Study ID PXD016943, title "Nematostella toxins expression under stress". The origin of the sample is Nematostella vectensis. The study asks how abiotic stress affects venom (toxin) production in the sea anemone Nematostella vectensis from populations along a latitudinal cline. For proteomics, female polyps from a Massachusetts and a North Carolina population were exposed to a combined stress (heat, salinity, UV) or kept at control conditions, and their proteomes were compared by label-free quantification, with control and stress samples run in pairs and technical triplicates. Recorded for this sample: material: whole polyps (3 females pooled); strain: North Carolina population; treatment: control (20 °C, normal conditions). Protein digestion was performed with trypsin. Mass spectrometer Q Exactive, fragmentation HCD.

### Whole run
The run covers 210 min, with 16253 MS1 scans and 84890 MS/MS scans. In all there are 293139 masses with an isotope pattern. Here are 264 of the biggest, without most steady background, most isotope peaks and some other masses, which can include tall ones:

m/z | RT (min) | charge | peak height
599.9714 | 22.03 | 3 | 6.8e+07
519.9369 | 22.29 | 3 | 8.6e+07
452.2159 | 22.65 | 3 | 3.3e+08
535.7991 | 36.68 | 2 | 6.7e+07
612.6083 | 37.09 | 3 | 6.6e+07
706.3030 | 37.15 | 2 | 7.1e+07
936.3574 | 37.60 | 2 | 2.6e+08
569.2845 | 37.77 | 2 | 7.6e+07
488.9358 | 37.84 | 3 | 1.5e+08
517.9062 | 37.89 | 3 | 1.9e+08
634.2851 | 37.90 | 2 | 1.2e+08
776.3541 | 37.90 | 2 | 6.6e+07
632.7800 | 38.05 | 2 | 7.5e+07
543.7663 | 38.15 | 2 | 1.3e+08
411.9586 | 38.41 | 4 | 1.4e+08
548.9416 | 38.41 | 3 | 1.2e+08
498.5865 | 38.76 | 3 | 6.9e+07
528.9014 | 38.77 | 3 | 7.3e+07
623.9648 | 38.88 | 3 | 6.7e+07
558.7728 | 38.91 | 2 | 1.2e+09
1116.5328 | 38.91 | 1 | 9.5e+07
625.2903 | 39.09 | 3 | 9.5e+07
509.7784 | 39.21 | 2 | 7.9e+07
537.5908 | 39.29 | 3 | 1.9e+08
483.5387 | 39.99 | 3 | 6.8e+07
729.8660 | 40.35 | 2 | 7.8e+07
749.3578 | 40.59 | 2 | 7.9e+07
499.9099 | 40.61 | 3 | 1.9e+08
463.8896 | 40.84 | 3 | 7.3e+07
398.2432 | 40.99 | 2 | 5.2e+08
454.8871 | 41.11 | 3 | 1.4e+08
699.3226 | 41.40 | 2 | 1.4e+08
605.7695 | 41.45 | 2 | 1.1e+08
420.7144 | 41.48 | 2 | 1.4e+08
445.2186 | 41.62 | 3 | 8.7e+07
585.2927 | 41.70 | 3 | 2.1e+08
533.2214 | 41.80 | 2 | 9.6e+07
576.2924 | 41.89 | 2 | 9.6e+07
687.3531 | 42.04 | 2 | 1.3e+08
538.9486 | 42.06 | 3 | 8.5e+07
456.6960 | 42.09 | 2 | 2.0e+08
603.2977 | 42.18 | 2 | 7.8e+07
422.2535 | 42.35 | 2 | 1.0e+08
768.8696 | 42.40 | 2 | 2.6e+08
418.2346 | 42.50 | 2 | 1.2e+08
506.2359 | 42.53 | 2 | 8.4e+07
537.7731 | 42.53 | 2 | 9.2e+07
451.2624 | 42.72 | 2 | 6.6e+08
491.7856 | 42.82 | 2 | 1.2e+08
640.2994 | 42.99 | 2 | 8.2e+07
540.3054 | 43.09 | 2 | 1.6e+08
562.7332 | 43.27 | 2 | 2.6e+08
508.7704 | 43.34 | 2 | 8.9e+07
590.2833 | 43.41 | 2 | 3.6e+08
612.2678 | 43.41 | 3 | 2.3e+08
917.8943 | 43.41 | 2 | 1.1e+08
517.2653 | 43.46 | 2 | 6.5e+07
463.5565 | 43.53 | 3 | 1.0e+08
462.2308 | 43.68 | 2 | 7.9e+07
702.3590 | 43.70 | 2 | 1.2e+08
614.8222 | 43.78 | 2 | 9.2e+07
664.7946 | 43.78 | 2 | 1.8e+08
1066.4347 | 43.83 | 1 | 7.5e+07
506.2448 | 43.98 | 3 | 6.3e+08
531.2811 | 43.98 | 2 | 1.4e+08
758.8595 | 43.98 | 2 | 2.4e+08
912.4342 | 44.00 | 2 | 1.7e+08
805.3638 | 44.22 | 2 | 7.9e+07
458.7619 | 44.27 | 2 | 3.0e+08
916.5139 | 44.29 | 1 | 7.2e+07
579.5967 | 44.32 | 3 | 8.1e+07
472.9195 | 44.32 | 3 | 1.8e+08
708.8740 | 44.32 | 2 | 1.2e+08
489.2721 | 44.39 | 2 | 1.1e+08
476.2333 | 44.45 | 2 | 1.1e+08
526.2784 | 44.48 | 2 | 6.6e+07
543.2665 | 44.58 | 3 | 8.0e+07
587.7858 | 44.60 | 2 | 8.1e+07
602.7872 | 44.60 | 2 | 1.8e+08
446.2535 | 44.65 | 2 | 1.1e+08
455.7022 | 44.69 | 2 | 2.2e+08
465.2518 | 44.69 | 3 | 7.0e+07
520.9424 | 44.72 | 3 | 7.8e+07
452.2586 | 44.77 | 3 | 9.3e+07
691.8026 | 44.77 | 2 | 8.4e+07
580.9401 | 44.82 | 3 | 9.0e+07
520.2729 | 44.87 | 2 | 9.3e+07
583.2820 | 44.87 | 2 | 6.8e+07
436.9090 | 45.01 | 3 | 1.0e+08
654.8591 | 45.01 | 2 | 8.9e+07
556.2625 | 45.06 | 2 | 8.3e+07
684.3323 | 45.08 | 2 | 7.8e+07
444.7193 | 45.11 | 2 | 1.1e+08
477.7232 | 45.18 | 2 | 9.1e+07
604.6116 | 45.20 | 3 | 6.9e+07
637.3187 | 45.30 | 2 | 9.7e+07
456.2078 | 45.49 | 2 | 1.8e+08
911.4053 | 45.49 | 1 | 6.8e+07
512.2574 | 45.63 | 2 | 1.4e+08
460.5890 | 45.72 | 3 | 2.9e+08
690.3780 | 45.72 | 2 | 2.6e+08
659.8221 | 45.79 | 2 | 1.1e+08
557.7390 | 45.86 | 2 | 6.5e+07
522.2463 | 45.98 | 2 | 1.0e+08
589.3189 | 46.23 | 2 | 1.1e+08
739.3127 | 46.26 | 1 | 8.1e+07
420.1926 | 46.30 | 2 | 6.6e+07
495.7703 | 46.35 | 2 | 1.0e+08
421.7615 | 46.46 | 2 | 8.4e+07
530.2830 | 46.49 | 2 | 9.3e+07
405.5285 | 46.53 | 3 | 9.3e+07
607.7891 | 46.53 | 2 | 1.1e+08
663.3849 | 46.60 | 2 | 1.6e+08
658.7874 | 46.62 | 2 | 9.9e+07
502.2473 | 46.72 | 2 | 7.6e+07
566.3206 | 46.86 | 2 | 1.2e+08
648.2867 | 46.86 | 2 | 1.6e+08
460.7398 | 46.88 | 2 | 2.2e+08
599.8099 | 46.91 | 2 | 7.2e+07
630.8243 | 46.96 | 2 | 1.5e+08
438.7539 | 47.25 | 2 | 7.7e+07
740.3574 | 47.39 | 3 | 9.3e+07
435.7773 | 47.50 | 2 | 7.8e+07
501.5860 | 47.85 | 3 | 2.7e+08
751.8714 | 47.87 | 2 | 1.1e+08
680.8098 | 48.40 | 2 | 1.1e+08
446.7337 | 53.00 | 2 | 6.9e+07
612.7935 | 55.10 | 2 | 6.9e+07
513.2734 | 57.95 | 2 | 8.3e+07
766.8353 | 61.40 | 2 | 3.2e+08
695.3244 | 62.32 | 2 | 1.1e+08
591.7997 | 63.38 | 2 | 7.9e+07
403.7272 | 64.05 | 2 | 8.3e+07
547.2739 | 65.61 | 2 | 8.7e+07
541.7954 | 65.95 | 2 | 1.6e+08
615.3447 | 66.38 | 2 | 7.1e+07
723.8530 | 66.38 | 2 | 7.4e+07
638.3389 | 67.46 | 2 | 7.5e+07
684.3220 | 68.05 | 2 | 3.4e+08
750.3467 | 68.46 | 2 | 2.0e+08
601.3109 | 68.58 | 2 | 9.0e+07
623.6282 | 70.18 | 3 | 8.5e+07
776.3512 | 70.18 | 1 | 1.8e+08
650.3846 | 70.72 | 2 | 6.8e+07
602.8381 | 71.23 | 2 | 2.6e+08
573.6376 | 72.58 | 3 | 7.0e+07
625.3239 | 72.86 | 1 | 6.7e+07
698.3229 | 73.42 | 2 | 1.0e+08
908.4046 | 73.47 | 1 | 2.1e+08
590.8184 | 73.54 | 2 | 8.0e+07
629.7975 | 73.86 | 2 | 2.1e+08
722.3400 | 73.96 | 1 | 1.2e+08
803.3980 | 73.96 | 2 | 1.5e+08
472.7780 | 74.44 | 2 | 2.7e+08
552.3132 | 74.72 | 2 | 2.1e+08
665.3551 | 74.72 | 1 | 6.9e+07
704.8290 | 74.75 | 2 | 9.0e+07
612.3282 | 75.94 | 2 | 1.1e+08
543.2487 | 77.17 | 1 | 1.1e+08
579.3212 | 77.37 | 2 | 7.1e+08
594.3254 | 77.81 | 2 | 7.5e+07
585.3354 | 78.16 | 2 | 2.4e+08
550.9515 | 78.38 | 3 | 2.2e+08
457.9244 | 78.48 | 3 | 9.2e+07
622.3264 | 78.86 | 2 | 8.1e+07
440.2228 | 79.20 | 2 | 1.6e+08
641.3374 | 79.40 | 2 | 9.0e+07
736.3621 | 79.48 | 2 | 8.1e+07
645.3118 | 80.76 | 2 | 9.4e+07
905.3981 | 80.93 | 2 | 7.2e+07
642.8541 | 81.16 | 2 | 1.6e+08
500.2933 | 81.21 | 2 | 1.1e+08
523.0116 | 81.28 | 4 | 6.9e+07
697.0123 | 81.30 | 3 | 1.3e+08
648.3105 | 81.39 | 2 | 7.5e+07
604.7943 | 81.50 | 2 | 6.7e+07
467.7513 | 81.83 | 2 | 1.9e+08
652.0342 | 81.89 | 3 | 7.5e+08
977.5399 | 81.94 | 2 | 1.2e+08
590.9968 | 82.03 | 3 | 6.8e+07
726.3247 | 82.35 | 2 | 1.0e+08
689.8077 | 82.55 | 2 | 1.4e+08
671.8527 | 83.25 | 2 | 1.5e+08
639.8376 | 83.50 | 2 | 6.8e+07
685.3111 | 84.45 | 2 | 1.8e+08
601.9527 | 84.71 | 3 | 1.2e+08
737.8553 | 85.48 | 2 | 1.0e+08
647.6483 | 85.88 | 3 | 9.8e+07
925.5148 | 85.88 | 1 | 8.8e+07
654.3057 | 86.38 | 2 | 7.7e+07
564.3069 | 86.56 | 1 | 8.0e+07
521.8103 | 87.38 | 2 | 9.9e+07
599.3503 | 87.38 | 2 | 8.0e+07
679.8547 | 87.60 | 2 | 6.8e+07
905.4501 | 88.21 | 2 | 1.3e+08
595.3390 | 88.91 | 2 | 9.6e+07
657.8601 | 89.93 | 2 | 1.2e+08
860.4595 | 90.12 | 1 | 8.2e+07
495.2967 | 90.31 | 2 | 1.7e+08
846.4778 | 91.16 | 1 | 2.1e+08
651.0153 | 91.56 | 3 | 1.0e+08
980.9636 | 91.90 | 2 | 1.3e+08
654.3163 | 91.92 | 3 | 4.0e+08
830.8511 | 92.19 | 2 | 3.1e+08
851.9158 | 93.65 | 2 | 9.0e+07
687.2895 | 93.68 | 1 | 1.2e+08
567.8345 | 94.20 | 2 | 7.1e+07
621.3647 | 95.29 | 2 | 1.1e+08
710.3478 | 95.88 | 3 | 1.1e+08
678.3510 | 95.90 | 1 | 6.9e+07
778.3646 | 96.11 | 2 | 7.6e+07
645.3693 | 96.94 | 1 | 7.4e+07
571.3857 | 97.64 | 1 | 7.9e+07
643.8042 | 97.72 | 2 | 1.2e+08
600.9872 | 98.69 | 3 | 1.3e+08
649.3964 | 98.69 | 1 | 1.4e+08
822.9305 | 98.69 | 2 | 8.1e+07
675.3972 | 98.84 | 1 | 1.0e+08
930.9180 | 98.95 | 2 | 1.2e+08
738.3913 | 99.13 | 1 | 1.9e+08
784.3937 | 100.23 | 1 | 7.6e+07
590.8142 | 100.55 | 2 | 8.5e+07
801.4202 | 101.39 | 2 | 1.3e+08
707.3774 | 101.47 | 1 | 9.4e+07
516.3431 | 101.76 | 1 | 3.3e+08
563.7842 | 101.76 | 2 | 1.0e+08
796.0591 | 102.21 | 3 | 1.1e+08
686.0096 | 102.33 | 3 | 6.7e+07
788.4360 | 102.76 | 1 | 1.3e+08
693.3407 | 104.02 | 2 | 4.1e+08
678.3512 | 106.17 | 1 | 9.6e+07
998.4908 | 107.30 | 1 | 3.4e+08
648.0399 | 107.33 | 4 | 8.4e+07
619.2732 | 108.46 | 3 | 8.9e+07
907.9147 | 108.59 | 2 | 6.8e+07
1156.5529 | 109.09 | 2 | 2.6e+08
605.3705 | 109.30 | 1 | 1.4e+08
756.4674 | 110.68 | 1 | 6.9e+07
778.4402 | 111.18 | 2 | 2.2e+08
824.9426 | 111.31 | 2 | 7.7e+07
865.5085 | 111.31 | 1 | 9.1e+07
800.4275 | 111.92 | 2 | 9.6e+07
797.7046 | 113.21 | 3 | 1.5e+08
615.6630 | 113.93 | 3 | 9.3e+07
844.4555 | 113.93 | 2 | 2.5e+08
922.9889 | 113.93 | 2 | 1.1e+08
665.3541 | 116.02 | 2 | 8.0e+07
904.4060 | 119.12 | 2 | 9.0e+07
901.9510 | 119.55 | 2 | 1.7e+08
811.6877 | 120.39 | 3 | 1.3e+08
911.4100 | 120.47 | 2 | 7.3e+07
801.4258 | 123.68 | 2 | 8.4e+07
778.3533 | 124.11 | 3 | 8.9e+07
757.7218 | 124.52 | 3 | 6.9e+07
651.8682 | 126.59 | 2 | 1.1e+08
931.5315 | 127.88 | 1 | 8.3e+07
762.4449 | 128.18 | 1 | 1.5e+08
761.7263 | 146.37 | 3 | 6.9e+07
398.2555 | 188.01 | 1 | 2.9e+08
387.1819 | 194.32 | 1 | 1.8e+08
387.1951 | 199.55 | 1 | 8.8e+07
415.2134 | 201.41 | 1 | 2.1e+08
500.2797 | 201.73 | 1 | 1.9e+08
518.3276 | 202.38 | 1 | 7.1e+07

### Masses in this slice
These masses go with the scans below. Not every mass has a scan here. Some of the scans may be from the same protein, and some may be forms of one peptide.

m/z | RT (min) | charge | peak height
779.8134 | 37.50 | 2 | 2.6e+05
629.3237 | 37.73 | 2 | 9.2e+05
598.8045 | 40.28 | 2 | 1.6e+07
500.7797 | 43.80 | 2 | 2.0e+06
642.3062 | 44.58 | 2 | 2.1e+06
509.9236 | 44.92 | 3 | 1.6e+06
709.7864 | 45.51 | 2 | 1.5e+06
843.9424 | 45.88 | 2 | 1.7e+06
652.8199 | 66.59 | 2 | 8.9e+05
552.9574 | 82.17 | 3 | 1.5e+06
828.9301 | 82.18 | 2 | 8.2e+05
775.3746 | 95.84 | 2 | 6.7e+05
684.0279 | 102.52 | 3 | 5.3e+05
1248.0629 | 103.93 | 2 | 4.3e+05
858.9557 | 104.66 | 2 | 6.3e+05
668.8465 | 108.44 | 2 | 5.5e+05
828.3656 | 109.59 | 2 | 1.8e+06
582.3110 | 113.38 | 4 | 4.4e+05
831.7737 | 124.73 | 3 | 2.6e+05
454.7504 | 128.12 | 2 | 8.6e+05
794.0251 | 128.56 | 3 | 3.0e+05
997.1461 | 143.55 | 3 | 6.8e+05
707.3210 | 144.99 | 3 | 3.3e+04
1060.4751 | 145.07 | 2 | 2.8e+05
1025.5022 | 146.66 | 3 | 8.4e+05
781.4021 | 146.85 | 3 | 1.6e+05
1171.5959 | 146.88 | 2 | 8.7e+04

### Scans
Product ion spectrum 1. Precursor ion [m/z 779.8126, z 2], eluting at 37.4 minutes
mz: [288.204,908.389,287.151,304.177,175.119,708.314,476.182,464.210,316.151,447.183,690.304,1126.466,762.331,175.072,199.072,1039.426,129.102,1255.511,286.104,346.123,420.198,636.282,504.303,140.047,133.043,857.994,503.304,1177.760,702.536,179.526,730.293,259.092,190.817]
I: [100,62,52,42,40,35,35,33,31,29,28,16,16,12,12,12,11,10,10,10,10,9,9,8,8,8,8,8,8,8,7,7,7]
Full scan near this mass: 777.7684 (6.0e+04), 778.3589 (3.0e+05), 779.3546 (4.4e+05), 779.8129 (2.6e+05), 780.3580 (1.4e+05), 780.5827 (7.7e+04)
Fragment matches: y1 +R = 175.119, y3 +NM = 420.198, y5 +SE = 636.282, y8 +QGS = 908.389, y9 +M = 1039.426, y10 +S = 1126.466, y11 +E = 1255.511, b2 +SS = 175.072, y7-H2O = 762.331, b3-H2O = 286.104, internal SEE = 346.123, internal ESMQ = 476.182
Assignment: SSEESMQGSSENMR
Match confidence: 0.99

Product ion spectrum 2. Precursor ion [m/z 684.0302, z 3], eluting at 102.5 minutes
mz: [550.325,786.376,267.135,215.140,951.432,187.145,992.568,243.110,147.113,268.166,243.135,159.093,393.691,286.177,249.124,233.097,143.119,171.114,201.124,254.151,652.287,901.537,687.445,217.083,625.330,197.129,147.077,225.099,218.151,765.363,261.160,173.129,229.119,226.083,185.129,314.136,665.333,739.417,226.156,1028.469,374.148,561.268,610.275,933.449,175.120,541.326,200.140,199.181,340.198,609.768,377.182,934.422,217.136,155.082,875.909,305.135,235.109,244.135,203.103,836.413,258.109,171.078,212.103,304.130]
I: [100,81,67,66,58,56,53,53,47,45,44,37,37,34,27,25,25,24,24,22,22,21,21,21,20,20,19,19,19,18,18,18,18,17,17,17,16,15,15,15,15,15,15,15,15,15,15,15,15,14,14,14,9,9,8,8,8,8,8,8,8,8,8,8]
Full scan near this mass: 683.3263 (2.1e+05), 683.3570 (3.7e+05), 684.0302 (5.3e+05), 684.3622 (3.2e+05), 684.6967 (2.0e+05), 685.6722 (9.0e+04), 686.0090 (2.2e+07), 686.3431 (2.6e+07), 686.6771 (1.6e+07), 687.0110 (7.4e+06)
Fragment matches: y1 +K = 147.113, y2 +A = 218.151, y6 = 687.445, y8 +DV = 901.537, y10++ +PT = 550.325, b6 = 652.287, b7 +L = 765.363, b8 +A = 836.413, b9 +D = 951.432, y2-H2O = 200.140, y2-NH3 = 201.124, internal DPT = 314.136, W immonium = 159.093
Assignment: WGGHDVLADPTDVKDLLAK
Match confidence: 0.90

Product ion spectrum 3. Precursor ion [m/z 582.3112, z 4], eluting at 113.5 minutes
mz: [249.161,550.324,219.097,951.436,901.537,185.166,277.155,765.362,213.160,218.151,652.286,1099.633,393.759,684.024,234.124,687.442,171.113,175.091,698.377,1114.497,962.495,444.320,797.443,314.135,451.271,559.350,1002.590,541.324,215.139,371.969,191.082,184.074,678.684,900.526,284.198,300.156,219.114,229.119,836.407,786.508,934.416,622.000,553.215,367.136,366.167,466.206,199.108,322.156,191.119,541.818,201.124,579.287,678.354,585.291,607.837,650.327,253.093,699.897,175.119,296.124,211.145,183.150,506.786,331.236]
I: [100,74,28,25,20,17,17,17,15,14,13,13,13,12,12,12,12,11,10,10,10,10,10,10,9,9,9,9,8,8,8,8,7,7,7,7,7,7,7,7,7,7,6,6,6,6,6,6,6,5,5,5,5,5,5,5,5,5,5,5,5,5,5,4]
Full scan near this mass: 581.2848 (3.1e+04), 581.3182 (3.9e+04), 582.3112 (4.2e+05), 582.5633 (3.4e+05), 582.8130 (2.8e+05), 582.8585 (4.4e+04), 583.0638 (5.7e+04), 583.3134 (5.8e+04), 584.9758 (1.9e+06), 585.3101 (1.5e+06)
Relative to scan 2, the neutral mass is about 276.15 Da heavier. Shared peaks include that scan's y2, y6, y8 and y10++.
Fragment matches: y2 +AK = 218.151, y3 +L = 331.236, y4 +L = 444.320, y5 +D = 559.350, y6 +K = 687.442, y7 +V = 786.508, y7++ = 393.759, y8 +D = 901.537, y8++ = 451.271, y9 +T = 1002.590, y10 +P = 1099.633, y10++ = 550.324, y11++ +D = 607.837, y13++ +LA = 699.897, y18+++ = 622.000, y19+++ +W = 684.024, b2 +LY = 277.155, y2-NH3 = 201.124, a2 = 249.161, internal PT-CO = 171.113, internal VL-CO = 185.166, internal PT = 199.108, internal VL = 213.160, internal DL = 229.119, internal HD = 253.093, internal VLA = 284.198, internal DPT-H2O = 296.124, internal LAD = 300.156, internal DPT = 314.135, internal GGHD = 367.136
Assignment: LYWGGHDVLADPTDVKDLLAK
Match confidence: 0.99

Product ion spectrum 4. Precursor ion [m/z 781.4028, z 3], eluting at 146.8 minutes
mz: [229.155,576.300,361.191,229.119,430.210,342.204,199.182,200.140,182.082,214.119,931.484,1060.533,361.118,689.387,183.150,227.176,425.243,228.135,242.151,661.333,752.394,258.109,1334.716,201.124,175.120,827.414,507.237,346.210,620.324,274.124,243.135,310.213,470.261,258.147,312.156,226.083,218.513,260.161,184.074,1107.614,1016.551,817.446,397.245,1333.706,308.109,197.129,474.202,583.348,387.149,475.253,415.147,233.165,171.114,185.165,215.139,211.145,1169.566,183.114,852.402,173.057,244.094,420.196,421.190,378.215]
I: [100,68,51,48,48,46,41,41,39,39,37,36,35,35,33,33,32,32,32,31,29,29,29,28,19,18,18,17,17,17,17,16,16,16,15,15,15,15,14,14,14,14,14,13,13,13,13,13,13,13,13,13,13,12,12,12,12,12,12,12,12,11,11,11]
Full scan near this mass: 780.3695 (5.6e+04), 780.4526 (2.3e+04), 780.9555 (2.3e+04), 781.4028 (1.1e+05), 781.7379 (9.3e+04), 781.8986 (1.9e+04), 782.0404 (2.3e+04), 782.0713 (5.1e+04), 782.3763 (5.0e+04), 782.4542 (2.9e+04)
Fragment matches: y3 +AQK = 346.210, y4 +E = 475.253, y5 +T = 576.300, y6 +L = 689.387, y7 +Q = 817.446, y8 +N = 931.484, y9 +E = 1060.533, b2 +LD = 229.119, b3 +L = 342.204, b7 = 827.414, b10 +VEN = 1169.566, y2-NH3 = 258.147, a2 = 201.124, internal QEE = 387.149, internal LVQE = 470.261
Assignment: LDLVQEEVENLENQLTEAQK
Match confidence: 0.99

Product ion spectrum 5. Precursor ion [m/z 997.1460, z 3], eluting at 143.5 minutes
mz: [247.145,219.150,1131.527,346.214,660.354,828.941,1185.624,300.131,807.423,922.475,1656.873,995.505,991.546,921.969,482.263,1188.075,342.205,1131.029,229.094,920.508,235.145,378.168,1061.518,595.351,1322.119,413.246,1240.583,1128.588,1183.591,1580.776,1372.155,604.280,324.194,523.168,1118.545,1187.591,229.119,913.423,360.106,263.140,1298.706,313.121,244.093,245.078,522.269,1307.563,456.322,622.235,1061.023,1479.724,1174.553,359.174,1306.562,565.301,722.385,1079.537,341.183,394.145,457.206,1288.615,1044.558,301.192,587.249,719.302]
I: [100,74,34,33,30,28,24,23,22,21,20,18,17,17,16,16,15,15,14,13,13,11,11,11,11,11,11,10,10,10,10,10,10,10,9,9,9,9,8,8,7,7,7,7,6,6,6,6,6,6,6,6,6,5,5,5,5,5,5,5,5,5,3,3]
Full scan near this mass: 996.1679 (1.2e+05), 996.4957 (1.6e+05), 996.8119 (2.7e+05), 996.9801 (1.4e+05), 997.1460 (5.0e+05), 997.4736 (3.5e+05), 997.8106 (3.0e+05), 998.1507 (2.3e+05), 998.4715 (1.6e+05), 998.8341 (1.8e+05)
Fragment matches: y6 = 660.354, y7 +F = 807.423, y8 +I = 920.508, y9 +A = 991.546, y10 +H = 1128.588, y11 +G = 1185.624, y12 +I = 1298.706, y15 +PNF = 1656.873, y15++ = 828.941, y17++ +GE = 921.969, y18++ +F = 995.505, y19++ +M = 1061.023, y20++ +D = 1118.545, y22++ +DE = 1240.583, y23++ +Y = 1322.119, b2 +FV = 247.145, b3 +V = 346.214, y21-NH3++ = 1174.553, a2 = 219.150, internal VY-CO = 235.145, internal DE = 245.078, internal VY = 263.140, internal PNF = 359.174, internal DED = 360.106, internal VYD = 378.168, internal DMF = 394.145, internal YDED = 523.168, y17++ isotope = 922.475, y19++ isotope = 1061.518
Assignment: FVVYDEDMFGEPNFIGHAIFPMGSLR picked at isotope +1
Match confidence: 0.99

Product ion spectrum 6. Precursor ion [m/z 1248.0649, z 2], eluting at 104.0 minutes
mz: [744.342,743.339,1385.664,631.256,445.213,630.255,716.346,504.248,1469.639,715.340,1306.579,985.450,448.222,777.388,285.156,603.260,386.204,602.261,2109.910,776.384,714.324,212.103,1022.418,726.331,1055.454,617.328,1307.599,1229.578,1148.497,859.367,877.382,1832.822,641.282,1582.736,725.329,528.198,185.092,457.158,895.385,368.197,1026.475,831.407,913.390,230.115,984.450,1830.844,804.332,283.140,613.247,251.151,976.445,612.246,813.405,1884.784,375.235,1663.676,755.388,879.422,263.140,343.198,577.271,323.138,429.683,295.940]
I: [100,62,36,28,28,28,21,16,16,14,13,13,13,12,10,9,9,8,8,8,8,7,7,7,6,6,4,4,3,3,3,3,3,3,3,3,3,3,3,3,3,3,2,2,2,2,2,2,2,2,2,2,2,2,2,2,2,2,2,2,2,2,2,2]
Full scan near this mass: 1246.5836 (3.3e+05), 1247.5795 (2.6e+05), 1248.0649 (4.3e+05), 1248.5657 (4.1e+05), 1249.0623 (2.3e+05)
Fragment matches: y4 = 448.222, y5 +E = 577.271, y6 +H = 714.324, y7 +Y = 877.382, y8 +V = 976.445, y10 +GD = 1148.497, y12 +GT = 1306.579, y13 +Y = 1469.639, y14 +I = 1582.736, y19 = 2109.910, y19++ = 1055.454, b3 +VGQ = 285.156, b4 +T = 386.204, b9 = 913.390, b10 +I = 1026.475, y7-H2O = 859.367, b4-H2O = 368.197, b9-H2O = 895.385
Assignment: VGQTPEDDAIYGTGDVYHEPNAF
Match confidence: 0.99

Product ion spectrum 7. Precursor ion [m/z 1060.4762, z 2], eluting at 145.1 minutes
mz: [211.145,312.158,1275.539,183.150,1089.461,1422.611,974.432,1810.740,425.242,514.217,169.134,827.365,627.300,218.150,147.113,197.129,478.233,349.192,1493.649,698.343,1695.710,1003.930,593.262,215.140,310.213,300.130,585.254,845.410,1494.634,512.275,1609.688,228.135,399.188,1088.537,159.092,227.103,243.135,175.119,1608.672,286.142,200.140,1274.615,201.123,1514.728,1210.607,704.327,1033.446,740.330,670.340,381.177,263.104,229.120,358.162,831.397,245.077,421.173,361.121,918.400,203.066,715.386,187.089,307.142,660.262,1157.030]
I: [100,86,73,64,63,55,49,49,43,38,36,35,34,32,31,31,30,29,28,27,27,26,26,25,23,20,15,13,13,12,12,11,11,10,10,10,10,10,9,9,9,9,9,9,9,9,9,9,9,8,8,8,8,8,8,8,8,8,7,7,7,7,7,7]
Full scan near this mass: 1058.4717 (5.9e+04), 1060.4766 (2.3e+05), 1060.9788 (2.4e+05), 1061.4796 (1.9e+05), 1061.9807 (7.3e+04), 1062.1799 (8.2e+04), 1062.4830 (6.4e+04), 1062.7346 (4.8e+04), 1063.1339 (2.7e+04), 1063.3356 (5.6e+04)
Fragment matches: y1 +K = 147.113, y2 +A = 218.150, y3 +M = 349.192, y4 +E = 478.233, y5 +D = 593.262, y6 +F = 740.330, y7 +S = 827.365, y8 +F = 974.432, y9 +D = 1089.461, y10 +W = 1275.539, y11 +F = 1422.611, y12 +A = 1493.649, y13 +D = 1608.672, y14 +S = 1695.710, y15 +D = 1810.740, y17++ +PV = 1003.930, b2 +LP = 211.145, b3 +V = 310.213, b4 +D = 425.242, b5 +S = 512.275, b6 +D = 627.300, b7 +A = 698.343, b8 +F = 845.410, y2-H2O = 200.140, y2-NH3 = 201.123, a2 = 183.150, a7 = 670.340, internal PV-CO = 169.134, internal PV = 197.129, internal DS = 203.066, internal DE = 245.077, internal DF = 263.104, internal PVD = 312.158, internal PVDS = 399.188, internal SDAF = 421.173, internal PVDSD = 514.217, internal PVDSDA = 585.254, W immonium = 159.092, y13 isotope = 1609.688
Assignment: LPVDSDAFWDFSFDEMAK
Match confidence: 0.99

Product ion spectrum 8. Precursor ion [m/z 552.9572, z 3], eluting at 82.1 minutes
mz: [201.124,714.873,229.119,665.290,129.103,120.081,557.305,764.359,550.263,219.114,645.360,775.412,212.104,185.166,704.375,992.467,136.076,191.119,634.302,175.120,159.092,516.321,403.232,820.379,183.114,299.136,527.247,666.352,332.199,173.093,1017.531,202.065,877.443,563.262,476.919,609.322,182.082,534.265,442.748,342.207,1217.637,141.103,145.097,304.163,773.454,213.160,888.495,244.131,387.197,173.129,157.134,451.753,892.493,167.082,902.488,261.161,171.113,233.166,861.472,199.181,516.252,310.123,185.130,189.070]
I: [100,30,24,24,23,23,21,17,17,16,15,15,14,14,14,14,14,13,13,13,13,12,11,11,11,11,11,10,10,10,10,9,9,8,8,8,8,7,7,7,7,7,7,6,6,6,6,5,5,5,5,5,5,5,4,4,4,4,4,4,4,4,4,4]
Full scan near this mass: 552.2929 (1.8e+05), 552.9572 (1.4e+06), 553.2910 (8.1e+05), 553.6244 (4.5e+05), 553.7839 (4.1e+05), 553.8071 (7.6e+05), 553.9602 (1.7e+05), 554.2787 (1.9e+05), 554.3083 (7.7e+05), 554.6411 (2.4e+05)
Fragment matches: y1 +R = 175.120, y2 +E = 304.163, y3 +V = 403.232, y4 +L = 516.321, y5 +E = 645.360, y6 +K = 773.454, y7 +E = 902.488, y7++ = 451.753, y8 +D = 1017.531, y10 +SL = 1217.637, y10++ = 609.322, y11++ +N = 666.352, y12++ +P = 714.873, y12+++ = 476.919, b2 +DL = 229.119, b5 +PNS = 527.247, y7-H2O++ = 442.748, a2 = 201.124, internal PNS = 299.136, internal ELV = 342.207
Assignment: DLPNSLDEKELVER
Match confidence: 0.99

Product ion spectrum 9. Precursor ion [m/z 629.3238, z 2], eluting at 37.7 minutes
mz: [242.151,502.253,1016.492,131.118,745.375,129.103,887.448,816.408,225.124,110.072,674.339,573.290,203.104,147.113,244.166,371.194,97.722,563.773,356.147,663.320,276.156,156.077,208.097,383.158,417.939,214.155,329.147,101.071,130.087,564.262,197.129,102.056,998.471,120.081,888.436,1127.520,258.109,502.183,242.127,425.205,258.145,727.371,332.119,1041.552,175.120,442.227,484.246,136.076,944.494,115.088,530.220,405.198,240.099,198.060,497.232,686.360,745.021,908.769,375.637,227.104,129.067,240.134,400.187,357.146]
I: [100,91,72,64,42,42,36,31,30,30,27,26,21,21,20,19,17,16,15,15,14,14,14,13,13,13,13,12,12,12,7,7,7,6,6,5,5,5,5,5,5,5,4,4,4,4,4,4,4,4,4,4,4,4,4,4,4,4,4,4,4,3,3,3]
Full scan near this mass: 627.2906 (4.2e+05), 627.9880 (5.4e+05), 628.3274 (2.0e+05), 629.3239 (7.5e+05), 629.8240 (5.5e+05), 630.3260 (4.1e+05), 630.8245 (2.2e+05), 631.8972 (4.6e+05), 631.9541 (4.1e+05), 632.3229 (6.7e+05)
Fragment matches: y1 +K = 147.113, y2 +E = 276.156, y3 +E = 405.198, y4 +P = 502.253, y5 +A = 573.290, y6 +T = 674.339, y7 +A = 745.375, y8 +A = 816.408, y9 +A = 887.448, y10 +E = 1016.492, b2 +LQ = 242.151, b3 +E = 371.194, b4 +A = 442.227, y1-H2O = 129.103, y1-NH3 = 130.087, y2-H2O = 258.145, y4-H2O = 484.246, y7-H2O = 727.371, y11-NH3 = 1127.520, y11-H2O++ = 563.773, y11-NH3++ = 564.262, b2-NH3 = 225.124, b4-NH3 = 425.205, a2 = 214.155, internal PE = 227.104, internal QE-H2O = 240.099, internal QE = 258.109, internal QEA = 329.147, internal PEE = 356.147, internal QEAA = 400.187, Q immonium = 101.071, E immonium = 102.056
Assignment: LQEAAATAPEEK
Match confidence: 0.99

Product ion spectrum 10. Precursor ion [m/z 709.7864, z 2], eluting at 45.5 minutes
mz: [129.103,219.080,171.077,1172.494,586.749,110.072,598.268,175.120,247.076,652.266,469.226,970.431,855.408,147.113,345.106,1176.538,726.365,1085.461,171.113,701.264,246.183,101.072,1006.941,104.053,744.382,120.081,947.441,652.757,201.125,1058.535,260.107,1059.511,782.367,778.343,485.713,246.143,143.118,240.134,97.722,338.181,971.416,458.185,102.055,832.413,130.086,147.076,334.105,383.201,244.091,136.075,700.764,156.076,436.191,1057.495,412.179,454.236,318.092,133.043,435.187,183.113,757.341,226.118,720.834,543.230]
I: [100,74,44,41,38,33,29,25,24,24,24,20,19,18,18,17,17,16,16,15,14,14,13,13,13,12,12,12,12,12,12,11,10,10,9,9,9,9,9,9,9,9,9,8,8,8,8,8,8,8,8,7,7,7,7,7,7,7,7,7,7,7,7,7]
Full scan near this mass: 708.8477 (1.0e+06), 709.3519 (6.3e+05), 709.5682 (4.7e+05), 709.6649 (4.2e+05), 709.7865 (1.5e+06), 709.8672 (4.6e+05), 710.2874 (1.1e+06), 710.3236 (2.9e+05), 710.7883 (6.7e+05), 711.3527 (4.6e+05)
Fragment matches: y1 +R = 175.120, y2 +Y = 338.181, y3 +M = 469.226, y4 +E = 598.268, y5 +K = 726.365, y6 +E = 855.408, y7 +D = 970.431, y7++ = 485.713, y8 +D = 1085.461, y8++ = 543.230, y9 +S = 1172.494, y9++ = 586.749, y10++ +M = 652.266, b2 +DM = 247.076, b3 +S = 334.105, a2 = 219.080, precursor-NH3++ = 701.264, internal SDD = 318.092, E immonium = 102.055, M immonium = 104.053, Y immonium = 136.075
Assignment: DMSDDEKEMYR
Match confidence: 0.99

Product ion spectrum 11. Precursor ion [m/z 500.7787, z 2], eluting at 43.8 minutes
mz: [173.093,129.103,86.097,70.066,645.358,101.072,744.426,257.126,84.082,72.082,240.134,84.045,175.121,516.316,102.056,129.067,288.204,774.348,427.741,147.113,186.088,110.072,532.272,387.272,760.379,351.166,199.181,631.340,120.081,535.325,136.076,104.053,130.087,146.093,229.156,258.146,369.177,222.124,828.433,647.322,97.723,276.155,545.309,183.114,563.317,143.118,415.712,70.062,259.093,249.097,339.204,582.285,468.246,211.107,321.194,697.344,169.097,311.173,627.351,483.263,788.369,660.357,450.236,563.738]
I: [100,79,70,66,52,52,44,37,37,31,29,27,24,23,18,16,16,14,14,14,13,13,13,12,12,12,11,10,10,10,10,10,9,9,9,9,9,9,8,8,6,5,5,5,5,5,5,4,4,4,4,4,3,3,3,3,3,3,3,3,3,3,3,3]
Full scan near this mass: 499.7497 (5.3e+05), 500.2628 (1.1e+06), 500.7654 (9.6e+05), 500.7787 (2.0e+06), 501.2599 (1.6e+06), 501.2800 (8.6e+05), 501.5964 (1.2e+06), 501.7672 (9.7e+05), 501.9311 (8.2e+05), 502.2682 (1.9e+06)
Fragment matches: y1 +R = 175.121, y2 +I = 288.204, y3 +V = 387.272, y4 +E = 516.316, y5 +E = 645.358, y6 +V = 744.426, b2 +AG = 129.067, b3 +Q = 257.126, y5-H2O = 627.351, y7-H2O++ = 427.741, a2 = 101.072, V immonium = 72.082, E-H2O immonium = 84.045, L/I immonium = 86.097, E immonium = 102.056
Assignment: AGQVEEVIR
Match confidence: 0.99

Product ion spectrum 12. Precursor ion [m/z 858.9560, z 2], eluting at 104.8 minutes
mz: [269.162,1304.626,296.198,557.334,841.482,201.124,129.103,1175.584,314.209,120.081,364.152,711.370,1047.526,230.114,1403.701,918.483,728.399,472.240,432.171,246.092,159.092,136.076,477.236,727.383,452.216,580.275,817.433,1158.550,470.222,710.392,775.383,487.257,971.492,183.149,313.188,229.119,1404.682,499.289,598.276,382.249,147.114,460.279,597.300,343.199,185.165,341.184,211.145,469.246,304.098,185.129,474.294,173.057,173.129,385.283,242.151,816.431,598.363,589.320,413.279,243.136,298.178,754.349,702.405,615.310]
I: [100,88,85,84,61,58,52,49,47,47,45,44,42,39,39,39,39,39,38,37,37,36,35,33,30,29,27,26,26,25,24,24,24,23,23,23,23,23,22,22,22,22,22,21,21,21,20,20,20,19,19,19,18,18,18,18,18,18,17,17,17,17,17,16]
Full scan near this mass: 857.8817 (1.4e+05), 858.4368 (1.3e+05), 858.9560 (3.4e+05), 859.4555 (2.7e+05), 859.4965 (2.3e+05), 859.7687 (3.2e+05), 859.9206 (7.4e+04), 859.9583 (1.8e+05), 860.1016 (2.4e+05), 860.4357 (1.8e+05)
Fragment matches: y1 +K = 147.114, y4 +ALE = 460.279, y5 +E = 589.320, y6 +I = 702.405, y7 +D = 817.433, y8 +T = 918.483, y9 +E = 1047.526, y10 +Q = 1175.584, y11 +E = 1304.626, y12 +V = 1403.701, b2 +LS = 201.124, b3 +I = 314.209, b4 +V = 413.279, y1-H2O = 129.103, y10-NH3 = 1158.550, b3-H2O = 296.198, a2 = 173.129, a4 = 385.283
Assignment: LSIVEQETDIEALEK
Match confidence: 0.99

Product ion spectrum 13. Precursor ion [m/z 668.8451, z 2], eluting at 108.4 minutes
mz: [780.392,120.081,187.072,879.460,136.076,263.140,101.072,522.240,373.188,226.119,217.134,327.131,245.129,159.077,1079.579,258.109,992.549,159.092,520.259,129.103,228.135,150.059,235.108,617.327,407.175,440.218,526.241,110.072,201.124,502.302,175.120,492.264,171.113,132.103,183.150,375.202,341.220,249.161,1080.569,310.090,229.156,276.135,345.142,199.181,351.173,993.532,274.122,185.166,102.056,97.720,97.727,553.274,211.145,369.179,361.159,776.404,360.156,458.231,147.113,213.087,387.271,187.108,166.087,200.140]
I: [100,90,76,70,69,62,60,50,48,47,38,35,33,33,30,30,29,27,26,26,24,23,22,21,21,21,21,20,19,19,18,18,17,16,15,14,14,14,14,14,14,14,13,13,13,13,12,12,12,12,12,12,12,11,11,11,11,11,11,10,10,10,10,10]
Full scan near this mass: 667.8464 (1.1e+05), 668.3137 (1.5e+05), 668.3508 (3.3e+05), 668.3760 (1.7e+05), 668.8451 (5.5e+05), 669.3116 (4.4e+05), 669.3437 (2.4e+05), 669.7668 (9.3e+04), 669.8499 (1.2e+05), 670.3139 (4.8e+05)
Fragment matches: y1 +R = 175.120, y3 +VI = 387.271, y4 +D = 502.302, y5 +D = 617.327, y6 +Y = 780.392, y7 +V = 879.460, y8 +L = 992.549, y9 +S = 1079.579, b2 +DA = 187.072, b3 +A = 258.109, b4 +S = 345.142, b5 +L = 458.231, b4-H2O = 327.131, b5-H2O = 440.218, a2 = 159.077, Y immonium = 136.076
Assignment: DAASLVYDDVIR
Match confidence: 0.99

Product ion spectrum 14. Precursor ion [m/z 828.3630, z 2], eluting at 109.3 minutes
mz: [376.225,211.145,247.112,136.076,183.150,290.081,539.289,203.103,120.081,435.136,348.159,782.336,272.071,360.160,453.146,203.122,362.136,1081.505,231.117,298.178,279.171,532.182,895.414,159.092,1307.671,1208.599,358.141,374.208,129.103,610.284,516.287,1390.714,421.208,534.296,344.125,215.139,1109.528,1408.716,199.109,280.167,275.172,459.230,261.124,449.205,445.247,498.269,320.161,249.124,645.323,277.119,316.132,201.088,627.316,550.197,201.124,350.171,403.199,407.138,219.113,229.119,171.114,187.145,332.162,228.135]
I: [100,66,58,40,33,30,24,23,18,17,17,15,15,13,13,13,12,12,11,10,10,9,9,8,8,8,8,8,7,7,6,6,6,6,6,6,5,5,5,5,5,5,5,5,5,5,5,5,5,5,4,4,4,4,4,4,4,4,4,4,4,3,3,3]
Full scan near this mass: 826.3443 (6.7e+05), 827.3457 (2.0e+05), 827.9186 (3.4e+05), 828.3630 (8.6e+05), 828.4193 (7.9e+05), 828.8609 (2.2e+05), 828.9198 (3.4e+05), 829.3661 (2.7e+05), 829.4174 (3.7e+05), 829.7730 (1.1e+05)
Fragment matches: y2 +QK = 275.172, y5 +YGD = 610.284, y7 +GD = 782.336, y8 +I = 895.414, y9 +W = 1081.505, y1-H2O = 129.103, Y immonium = 136.076, W immonium = 159.092
Assignment: EDSGWWIGDYGDQK
Match confidence: 0.90

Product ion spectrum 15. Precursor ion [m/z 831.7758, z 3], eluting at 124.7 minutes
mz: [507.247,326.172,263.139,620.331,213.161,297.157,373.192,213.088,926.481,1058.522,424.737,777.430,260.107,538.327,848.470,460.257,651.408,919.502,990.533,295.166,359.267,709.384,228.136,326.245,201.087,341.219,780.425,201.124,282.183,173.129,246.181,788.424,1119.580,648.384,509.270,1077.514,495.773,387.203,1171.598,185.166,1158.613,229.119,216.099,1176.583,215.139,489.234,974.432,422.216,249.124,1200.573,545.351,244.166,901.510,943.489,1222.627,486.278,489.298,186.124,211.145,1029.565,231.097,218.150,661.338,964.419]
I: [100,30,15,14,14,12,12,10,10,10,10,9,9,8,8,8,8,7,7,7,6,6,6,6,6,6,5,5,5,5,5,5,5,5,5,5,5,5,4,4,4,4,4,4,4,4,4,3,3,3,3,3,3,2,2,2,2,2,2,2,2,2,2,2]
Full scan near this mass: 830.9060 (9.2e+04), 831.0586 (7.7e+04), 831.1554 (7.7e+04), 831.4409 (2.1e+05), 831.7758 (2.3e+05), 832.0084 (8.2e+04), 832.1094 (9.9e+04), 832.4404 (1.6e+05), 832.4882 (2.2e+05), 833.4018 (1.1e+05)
Fragment matches: y2 +VK = 246.181, y3 +L = 359.267, y4 +W = 545.351, y6 +NE = 788.424, y7 +L = 901.510, y8 +Q = 1029.565, y9 +E = 1158.613, b4 = 422.216, b6 +LL = 648.384, b7 +E = 777.430, b8 +A = 848.470, b8++ = 424.737, b9 +A = 919.502, b9++ = 460.257, b10 +A = 990.533, b10++ = 495.773, b11 +E = 1119.580, b19-H2O++ = 1058.522, internal VLL = 326.245, internal QVL = 341.219
Assignment: HGQVLLEAAAESQEQLNEWLVK picked at isotope +1
Match confidence: 0.98

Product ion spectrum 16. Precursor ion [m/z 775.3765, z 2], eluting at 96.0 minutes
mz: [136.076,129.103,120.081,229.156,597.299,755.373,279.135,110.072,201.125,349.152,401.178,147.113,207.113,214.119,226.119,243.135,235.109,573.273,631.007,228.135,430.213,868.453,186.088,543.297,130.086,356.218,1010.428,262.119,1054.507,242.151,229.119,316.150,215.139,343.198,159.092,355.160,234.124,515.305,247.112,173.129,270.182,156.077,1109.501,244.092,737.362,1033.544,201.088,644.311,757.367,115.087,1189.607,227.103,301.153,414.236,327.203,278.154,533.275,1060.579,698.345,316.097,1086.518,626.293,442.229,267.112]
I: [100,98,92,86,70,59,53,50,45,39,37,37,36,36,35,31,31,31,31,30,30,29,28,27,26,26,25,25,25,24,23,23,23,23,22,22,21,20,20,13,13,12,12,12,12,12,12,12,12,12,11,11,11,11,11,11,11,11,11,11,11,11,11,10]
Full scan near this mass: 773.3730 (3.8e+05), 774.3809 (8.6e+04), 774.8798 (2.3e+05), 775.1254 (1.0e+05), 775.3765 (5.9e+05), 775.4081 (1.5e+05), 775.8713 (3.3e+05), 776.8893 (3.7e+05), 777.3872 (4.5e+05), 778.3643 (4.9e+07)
Fragment matches: y1 +H = 156.077, y4 +TSG = 401.178, y6 +PV = 597.299, y7 +T = 698.345, y8 +G = 755.373, y9 +L = 868.453, y11 +DA = 1054.507, b2 +AY = 235.109, b3 +N = 349.152, y8-H2O = 737.362, a2 = 207.113, internal ALG = 242.151, internal ALGT = 343.198, internal PVTSG = 442.229, H immonium = 110.072, F immonium = 120.081, Y immonium = 136.076
Assignment: AYNFDALGTPVTSGH
Match confidence: 0.99

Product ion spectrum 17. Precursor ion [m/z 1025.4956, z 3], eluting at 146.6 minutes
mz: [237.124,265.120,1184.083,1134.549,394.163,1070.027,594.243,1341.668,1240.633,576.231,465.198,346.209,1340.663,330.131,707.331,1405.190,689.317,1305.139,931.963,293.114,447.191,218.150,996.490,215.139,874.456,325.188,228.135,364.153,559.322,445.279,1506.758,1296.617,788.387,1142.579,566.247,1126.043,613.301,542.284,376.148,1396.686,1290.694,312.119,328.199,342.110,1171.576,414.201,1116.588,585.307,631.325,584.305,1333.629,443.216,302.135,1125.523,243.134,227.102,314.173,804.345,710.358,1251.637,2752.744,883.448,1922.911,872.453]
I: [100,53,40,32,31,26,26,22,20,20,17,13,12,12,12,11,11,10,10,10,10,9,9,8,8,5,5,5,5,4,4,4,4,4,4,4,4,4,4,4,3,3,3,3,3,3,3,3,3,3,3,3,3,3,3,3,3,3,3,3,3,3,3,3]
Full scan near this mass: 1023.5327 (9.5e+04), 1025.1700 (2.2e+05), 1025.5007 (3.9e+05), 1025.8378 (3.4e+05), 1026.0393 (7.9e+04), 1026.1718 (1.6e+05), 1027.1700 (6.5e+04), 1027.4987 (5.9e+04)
Fragment matches: y2 +AK = 218.150, y3 +Q = 346.209, y4 +V = 445.279, y5 +N = 559.322, y11 = 1290.694, y13 +SE = 1506.758, y15++ +QL = 874.456, y16++ +D = 931.963, y17++ +E = 996.490, y18++ +F = 1070.027, y19++ +E = 1134.549, y20++ +V = 1184.083, y21++ +I = 1240.633, y22++ +E = 1305.139, y23++ +A = 1340.663, y24++ +E = 1405.190, b2 +TY = 265.120, b3 +E = 394.163, b4 +A = 465.198, b5 +E = 594.243, b6 +I = 707.331, y3-H2O = 328.199, y19-NH3++ = 1126.043, y24-NH3++ = 1396.686, b3-H2O = 376.148, b4-H2O = 447.191, b5-H2O = 576.231, b6-H2O = 689.317, b7-H2O = 788.387, a2 = 237.124, a5 = 566.247, internal EI-CO = 215.139, internal LN = 228.135, internal EI = 243.134, internal YE = 293.114, internal EAE-H2O = 312.119, internal AEI = 314.173, internal EAE = 330.131, internal YEA = 364.153, internal EAEI = 443.216
Assignment: TYEAEIVEFEDQLSEGEREFLNVQAK picked at isotope +1
Match confidence: 0.99

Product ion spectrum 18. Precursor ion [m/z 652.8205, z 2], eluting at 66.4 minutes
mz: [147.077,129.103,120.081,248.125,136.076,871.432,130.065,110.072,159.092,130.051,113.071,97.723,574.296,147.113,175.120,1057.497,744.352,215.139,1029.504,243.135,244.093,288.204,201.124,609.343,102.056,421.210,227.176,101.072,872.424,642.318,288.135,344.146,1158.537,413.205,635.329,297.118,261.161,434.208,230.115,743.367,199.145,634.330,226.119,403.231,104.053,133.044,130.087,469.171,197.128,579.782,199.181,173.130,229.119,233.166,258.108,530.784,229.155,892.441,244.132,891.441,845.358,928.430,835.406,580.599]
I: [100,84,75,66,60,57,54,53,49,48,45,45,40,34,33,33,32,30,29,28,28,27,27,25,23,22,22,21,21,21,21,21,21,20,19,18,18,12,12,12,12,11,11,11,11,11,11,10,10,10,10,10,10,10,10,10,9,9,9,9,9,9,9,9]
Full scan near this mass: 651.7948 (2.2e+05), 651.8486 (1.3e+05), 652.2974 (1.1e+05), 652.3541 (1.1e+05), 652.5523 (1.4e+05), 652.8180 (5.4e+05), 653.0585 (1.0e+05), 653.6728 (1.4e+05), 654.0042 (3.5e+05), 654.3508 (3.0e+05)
Fragment matches: y1 +Q = 147.077, y2 +T = 248.125, y3 +W = 434.208, b6 = 642.318, b7 +T = 743.367, b8 +Q = 871.432, b9 +W = 1057.497, b10 +T = 1158.537, b10++ = 579.782, y1-NH3 = 130.051, y2-H2O = 230.115, internal GEG = 244.093, Q immonium = 101.072, E immonium = 102.056, W immonium = 159.092
Assignment: REGEGITQWTQ
Match confidence: 0.99

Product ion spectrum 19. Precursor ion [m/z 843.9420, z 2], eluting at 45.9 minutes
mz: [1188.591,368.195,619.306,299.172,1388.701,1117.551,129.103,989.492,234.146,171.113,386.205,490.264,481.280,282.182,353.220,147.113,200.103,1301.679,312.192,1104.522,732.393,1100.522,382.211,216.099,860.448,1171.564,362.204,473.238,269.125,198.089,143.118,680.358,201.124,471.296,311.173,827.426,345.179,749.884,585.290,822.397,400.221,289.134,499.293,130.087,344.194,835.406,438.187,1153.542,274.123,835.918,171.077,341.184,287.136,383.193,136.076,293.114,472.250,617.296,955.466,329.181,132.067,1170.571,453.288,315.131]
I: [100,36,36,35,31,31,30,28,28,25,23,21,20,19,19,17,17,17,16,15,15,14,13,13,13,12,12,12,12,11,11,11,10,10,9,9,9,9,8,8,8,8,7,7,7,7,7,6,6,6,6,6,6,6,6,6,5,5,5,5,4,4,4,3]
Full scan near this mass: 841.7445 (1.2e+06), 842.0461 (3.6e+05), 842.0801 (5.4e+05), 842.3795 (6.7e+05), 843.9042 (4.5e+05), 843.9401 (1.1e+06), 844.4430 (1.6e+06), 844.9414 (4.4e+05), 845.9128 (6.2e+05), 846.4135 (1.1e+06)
Fragment matches: y1 +K = 147.113, y2 +S = 234.146, y3 +Q = 362.204, y4 +Q = 490.264, y5 +E = 619.306, y6 +I = 732.393, y7 +Q = 860.448, y8 +E = 989.492, y9 +Q = 1117.551, y10 +A = 1188.591, y11 +I = 1301.679, y12 +S = 1388.701, b2 +VA = 171.113, b3 +Q = 299.172, b4 +S = 386.205, b5 +I = 499.293, b8 +AQE = 827.426, y1-H2O = 129.103, y1-NH3 = 130.087, y3-H2O = 344.194, y3-NH3 = 345.179, y4-H2O = 472.250, y4-NH3 = 473.238, y9-NH3 = 1100.522, y10-H2O = 1170.571, y10-NH3 = 1171.564, y13-H2O++ = 749.884, b4-H2O = 368.195, b5-H2O = 481.280, a2 = 143.118, a5 = 471.296, internal QS-H2O = 198.089, internal AQ = 200.103, internal SI = 201.124, internal QS = 216.099, internal AQS-H2O = 269.125, internal AQS = 287.136, internal QSI-H2O = 311.173, internal QSI = 329.181, internal AQSI = 400.221
Assignment: VAQSIAQEQIEQQSK
Match confidence: 0.99

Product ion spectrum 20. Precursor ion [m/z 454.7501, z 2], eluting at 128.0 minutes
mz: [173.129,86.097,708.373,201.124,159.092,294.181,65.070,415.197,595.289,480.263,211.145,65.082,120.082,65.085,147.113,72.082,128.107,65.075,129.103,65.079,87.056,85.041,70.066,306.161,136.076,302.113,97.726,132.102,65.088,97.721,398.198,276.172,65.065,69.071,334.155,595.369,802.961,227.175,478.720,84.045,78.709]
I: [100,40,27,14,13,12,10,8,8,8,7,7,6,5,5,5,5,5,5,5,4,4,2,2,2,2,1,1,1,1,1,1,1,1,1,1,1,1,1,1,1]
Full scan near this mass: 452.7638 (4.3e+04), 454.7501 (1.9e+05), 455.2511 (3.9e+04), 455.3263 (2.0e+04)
Fragment matches: y1 +K = 147.113, y2 +F = 294.181, y3 +W = 480.263, y4 +D = 595.289, y5 +L = 708.373, b2 +SI = 201.124, y1-H2O = 129.103, y2-H2O = 276.172, a2 = 173.129, internal IL = 227.175, internal DW = 302.113, internal WF-CO = 306.161, internal WF = 334.155, internal LDW = 415.197, L/I immonium = 86.097, F immonium = 120.082, W immonium = 159.092
Assignment: SILDWFK
Match confidence: 0.98

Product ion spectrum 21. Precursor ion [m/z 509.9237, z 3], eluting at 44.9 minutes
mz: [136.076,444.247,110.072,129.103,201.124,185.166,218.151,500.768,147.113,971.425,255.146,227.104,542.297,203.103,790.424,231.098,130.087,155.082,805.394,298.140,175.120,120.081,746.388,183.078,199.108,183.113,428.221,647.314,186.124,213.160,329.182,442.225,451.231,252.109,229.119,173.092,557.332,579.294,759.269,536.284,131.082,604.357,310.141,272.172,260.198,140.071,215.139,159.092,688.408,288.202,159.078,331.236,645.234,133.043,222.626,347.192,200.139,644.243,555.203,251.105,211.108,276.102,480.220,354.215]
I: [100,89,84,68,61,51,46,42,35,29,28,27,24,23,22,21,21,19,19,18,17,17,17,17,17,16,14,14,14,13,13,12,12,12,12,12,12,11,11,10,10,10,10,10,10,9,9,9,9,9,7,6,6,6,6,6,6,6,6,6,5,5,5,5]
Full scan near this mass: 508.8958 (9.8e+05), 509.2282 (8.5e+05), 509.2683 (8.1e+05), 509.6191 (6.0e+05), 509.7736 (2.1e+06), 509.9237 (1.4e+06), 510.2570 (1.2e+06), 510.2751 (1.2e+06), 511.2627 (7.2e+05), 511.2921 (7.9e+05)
Fragment matches: y1 +K = 147.113, y2 +A = 218.151, y3 +E = 347.192, y4 +P = 444.247, y4++ = 222.626, y5 +I = 557.332, b2 +VL = 213.160, b5 +NHD = 579.294, b8 +YND = 971.425, y1-H2O = 129.103, y1-NH3 = 130.087, y2-H2O = 200.139, y2-NH3 = 201.124, y3-H2O = 329.182, a2 = 185.166, internal PE-CO = 199.108, internal PE = 227.104, internal DI = 229.119, internal NH = 252.109, internal PEA = 298.140, internal LNHD = 480.220, H immonium = 110.072, Y immonium = 136.076
Assignment: VLNHDYNDIPEAK
Match confidence: 0.99

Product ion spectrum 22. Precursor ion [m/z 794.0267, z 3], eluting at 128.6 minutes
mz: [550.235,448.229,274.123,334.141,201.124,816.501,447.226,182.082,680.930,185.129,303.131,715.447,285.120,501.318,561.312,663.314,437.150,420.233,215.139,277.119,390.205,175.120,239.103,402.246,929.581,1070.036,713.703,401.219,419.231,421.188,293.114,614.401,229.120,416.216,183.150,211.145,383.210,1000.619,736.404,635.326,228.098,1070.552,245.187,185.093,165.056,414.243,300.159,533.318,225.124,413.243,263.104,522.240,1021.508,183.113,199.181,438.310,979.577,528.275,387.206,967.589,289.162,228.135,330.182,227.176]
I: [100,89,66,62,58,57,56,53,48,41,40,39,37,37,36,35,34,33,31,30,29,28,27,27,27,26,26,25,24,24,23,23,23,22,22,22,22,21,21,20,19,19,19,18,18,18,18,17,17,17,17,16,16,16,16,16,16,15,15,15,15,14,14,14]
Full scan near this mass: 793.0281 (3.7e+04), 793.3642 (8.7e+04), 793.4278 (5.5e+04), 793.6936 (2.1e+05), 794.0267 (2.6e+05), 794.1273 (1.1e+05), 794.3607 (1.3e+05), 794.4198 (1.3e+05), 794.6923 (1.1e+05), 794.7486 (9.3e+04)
Fragment matches: none
Assignment: no peptide assigned

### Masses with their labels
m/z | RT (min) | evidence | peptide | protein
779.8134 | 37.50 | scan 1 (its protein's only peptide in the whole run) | SSEESMQGSSENMR | SAM domain-containing protein (A7RVI0) (rests on one peptide)
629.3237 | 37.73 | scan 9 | LQEAAATAPEEK | Phosphoinositide phospholipase C (A7SMY6)
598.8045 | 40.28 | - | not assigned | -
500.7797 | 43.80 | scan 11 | AGQVEEVIR | NADH dehydrogenase [ubiquinone] 1 alpha subcomplex subunit 5 (A7SCA4)
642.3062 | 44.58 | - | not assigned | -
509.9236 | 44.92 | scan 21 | VLNHDYNDIPEAK | phenylalanine--tRNA ligase (A7SP79)
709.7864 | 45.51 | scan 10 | DMSDDEKEMYR | HMG box domain-containing protein (A7RP25)
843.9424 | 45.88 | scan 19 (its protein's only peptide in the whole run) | VAQSIAQEQIEQQSK | Uncharacterized protein (A7SA31) (rests on one peptide)
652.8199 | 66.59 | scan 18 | REGEGITQWTQ | HMG box domain-containing protein (A7RP25)
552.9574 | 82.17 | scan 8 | DLPNSLDEKELVER | ADP-ribosylation factor-like protein 8B (A7RT65)
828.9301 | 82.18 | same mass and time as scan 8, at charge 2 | DLPNSLDEKELVER | ADP-ribosylation factor-like protein 8B (A7RT65)
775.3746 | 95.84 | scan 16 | AYNFDALGTPVTSGH | phenylalanine--tRNA ligase (A7SP79)
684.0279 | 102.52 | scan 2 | WGGHDVLADPTDVKDLLAK | Lipase (A7SL62)
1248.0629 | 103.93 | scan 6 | VGQTPEDDAIYGTGDVYHEPNAF | Phosphoinositide phospholipase C (A7SMY6)
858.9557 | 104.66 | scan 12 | LSIVEQETDIEALEK | NADH dehydrogenase [ubiquinone] 1 alpha subcomplex subunit 5 (A7SCA4)
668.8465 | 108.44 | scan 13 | DAASLVYDDVIR | Lipase (A7SL62)
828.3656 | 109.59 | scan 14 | EDSGWWIGDYGDQK | Phosphoinositide phospholipase C (A7SMY6)
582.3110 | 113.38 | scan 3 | LYWGGHDVLADPTDVKDLLAK | Lipase (A7SL62)
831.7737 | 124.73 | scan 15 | HGQVLLEAAAESQEQLNEWLVK picked at isotope +1 | Phosphoinositide phospholipase C (A7SMY6)
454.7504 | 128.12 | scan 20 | SILDWFK | ADP-ribosylation factor-like protein 8B (A7RT65)
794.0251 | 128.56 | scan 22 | not assigned | -
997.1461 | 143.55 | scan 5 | FVVYDEDMFGEPNFIGHAIFPMGSLR picked at isotope +1 | Phosphoinositide phospholipase C (A7SMY6)
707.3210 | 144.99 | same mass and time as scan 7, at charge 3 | LPVDSDAFWDFSFDEMAK | Lipase (A7SL62)
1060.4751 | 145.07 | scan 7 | LPVDSDAFWDFSFDEMAK | Lipase (A7SL62)
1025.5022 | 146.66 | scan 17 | TYEAEIVEFEDQLSEGEREFLNVQAK picked at isotope +1 | HMG box domain-containing protein (A7RP25)
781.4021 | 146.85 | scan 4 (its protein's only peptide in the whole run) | LDLVQEEVENLENQLTEAQK | Uncharacterized protein (A7RH34) (rests on one peptide)
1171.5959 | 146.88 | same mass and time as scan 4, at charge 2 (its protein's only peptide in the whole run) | LDLVQEEVENLENQLTEAQK | Uncharacterized protein (A7RH34) (rests on one peptide)

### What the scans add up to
- Scans 2, 3, 7 and 13: 4 peptides of Lipase (NEMVEDRAFT_v1g171796, A7SL62). These scans cover residues 147-164, 356-376 and 399-410 of its 421 residues.
- Scans 5, 6, 9, 14 and 15: 5 peptides of Phosphoinositide phospholipase C (NEMVEDRAFT_v1g124290, A7SMY6). These scans cover residues 217-239, 273-286, 350-383 and 602-627 of its 659 residues.
- Scans 8 and 20: 2 peptides of ADP-ribosylation factor-like protein 8B (NEMVEDRAFT_v1g236613, A7RT65). These scans cover residues 7-13 and 133-146 of its 185 residues.
- Scans 10, 17 and 18: 3 peptides of HMG box domain-containing protein (NEMVEDRAFT_v1g88472, A7RP25). These scans cover residues 71-96, 134-144 and 152-162 of its 186 residues.
- Scans 11 and 12: 2 peptides of NADH dehydrogenase [ubiquinone] 1 alpha subcomplex subunit 5 (NEMVEDRAFT_v1g210064, A7SCA4). These scans cover residues 56-70 and 74-82 of its 116 residues.
- Scans 16 and 21: 2 peptides of phenylalanine--tRNA ligase (NEMVEDRAFT_v1g172762, A7SP79). These scans cover residues 143-155 and 209-223 of its 499 residues.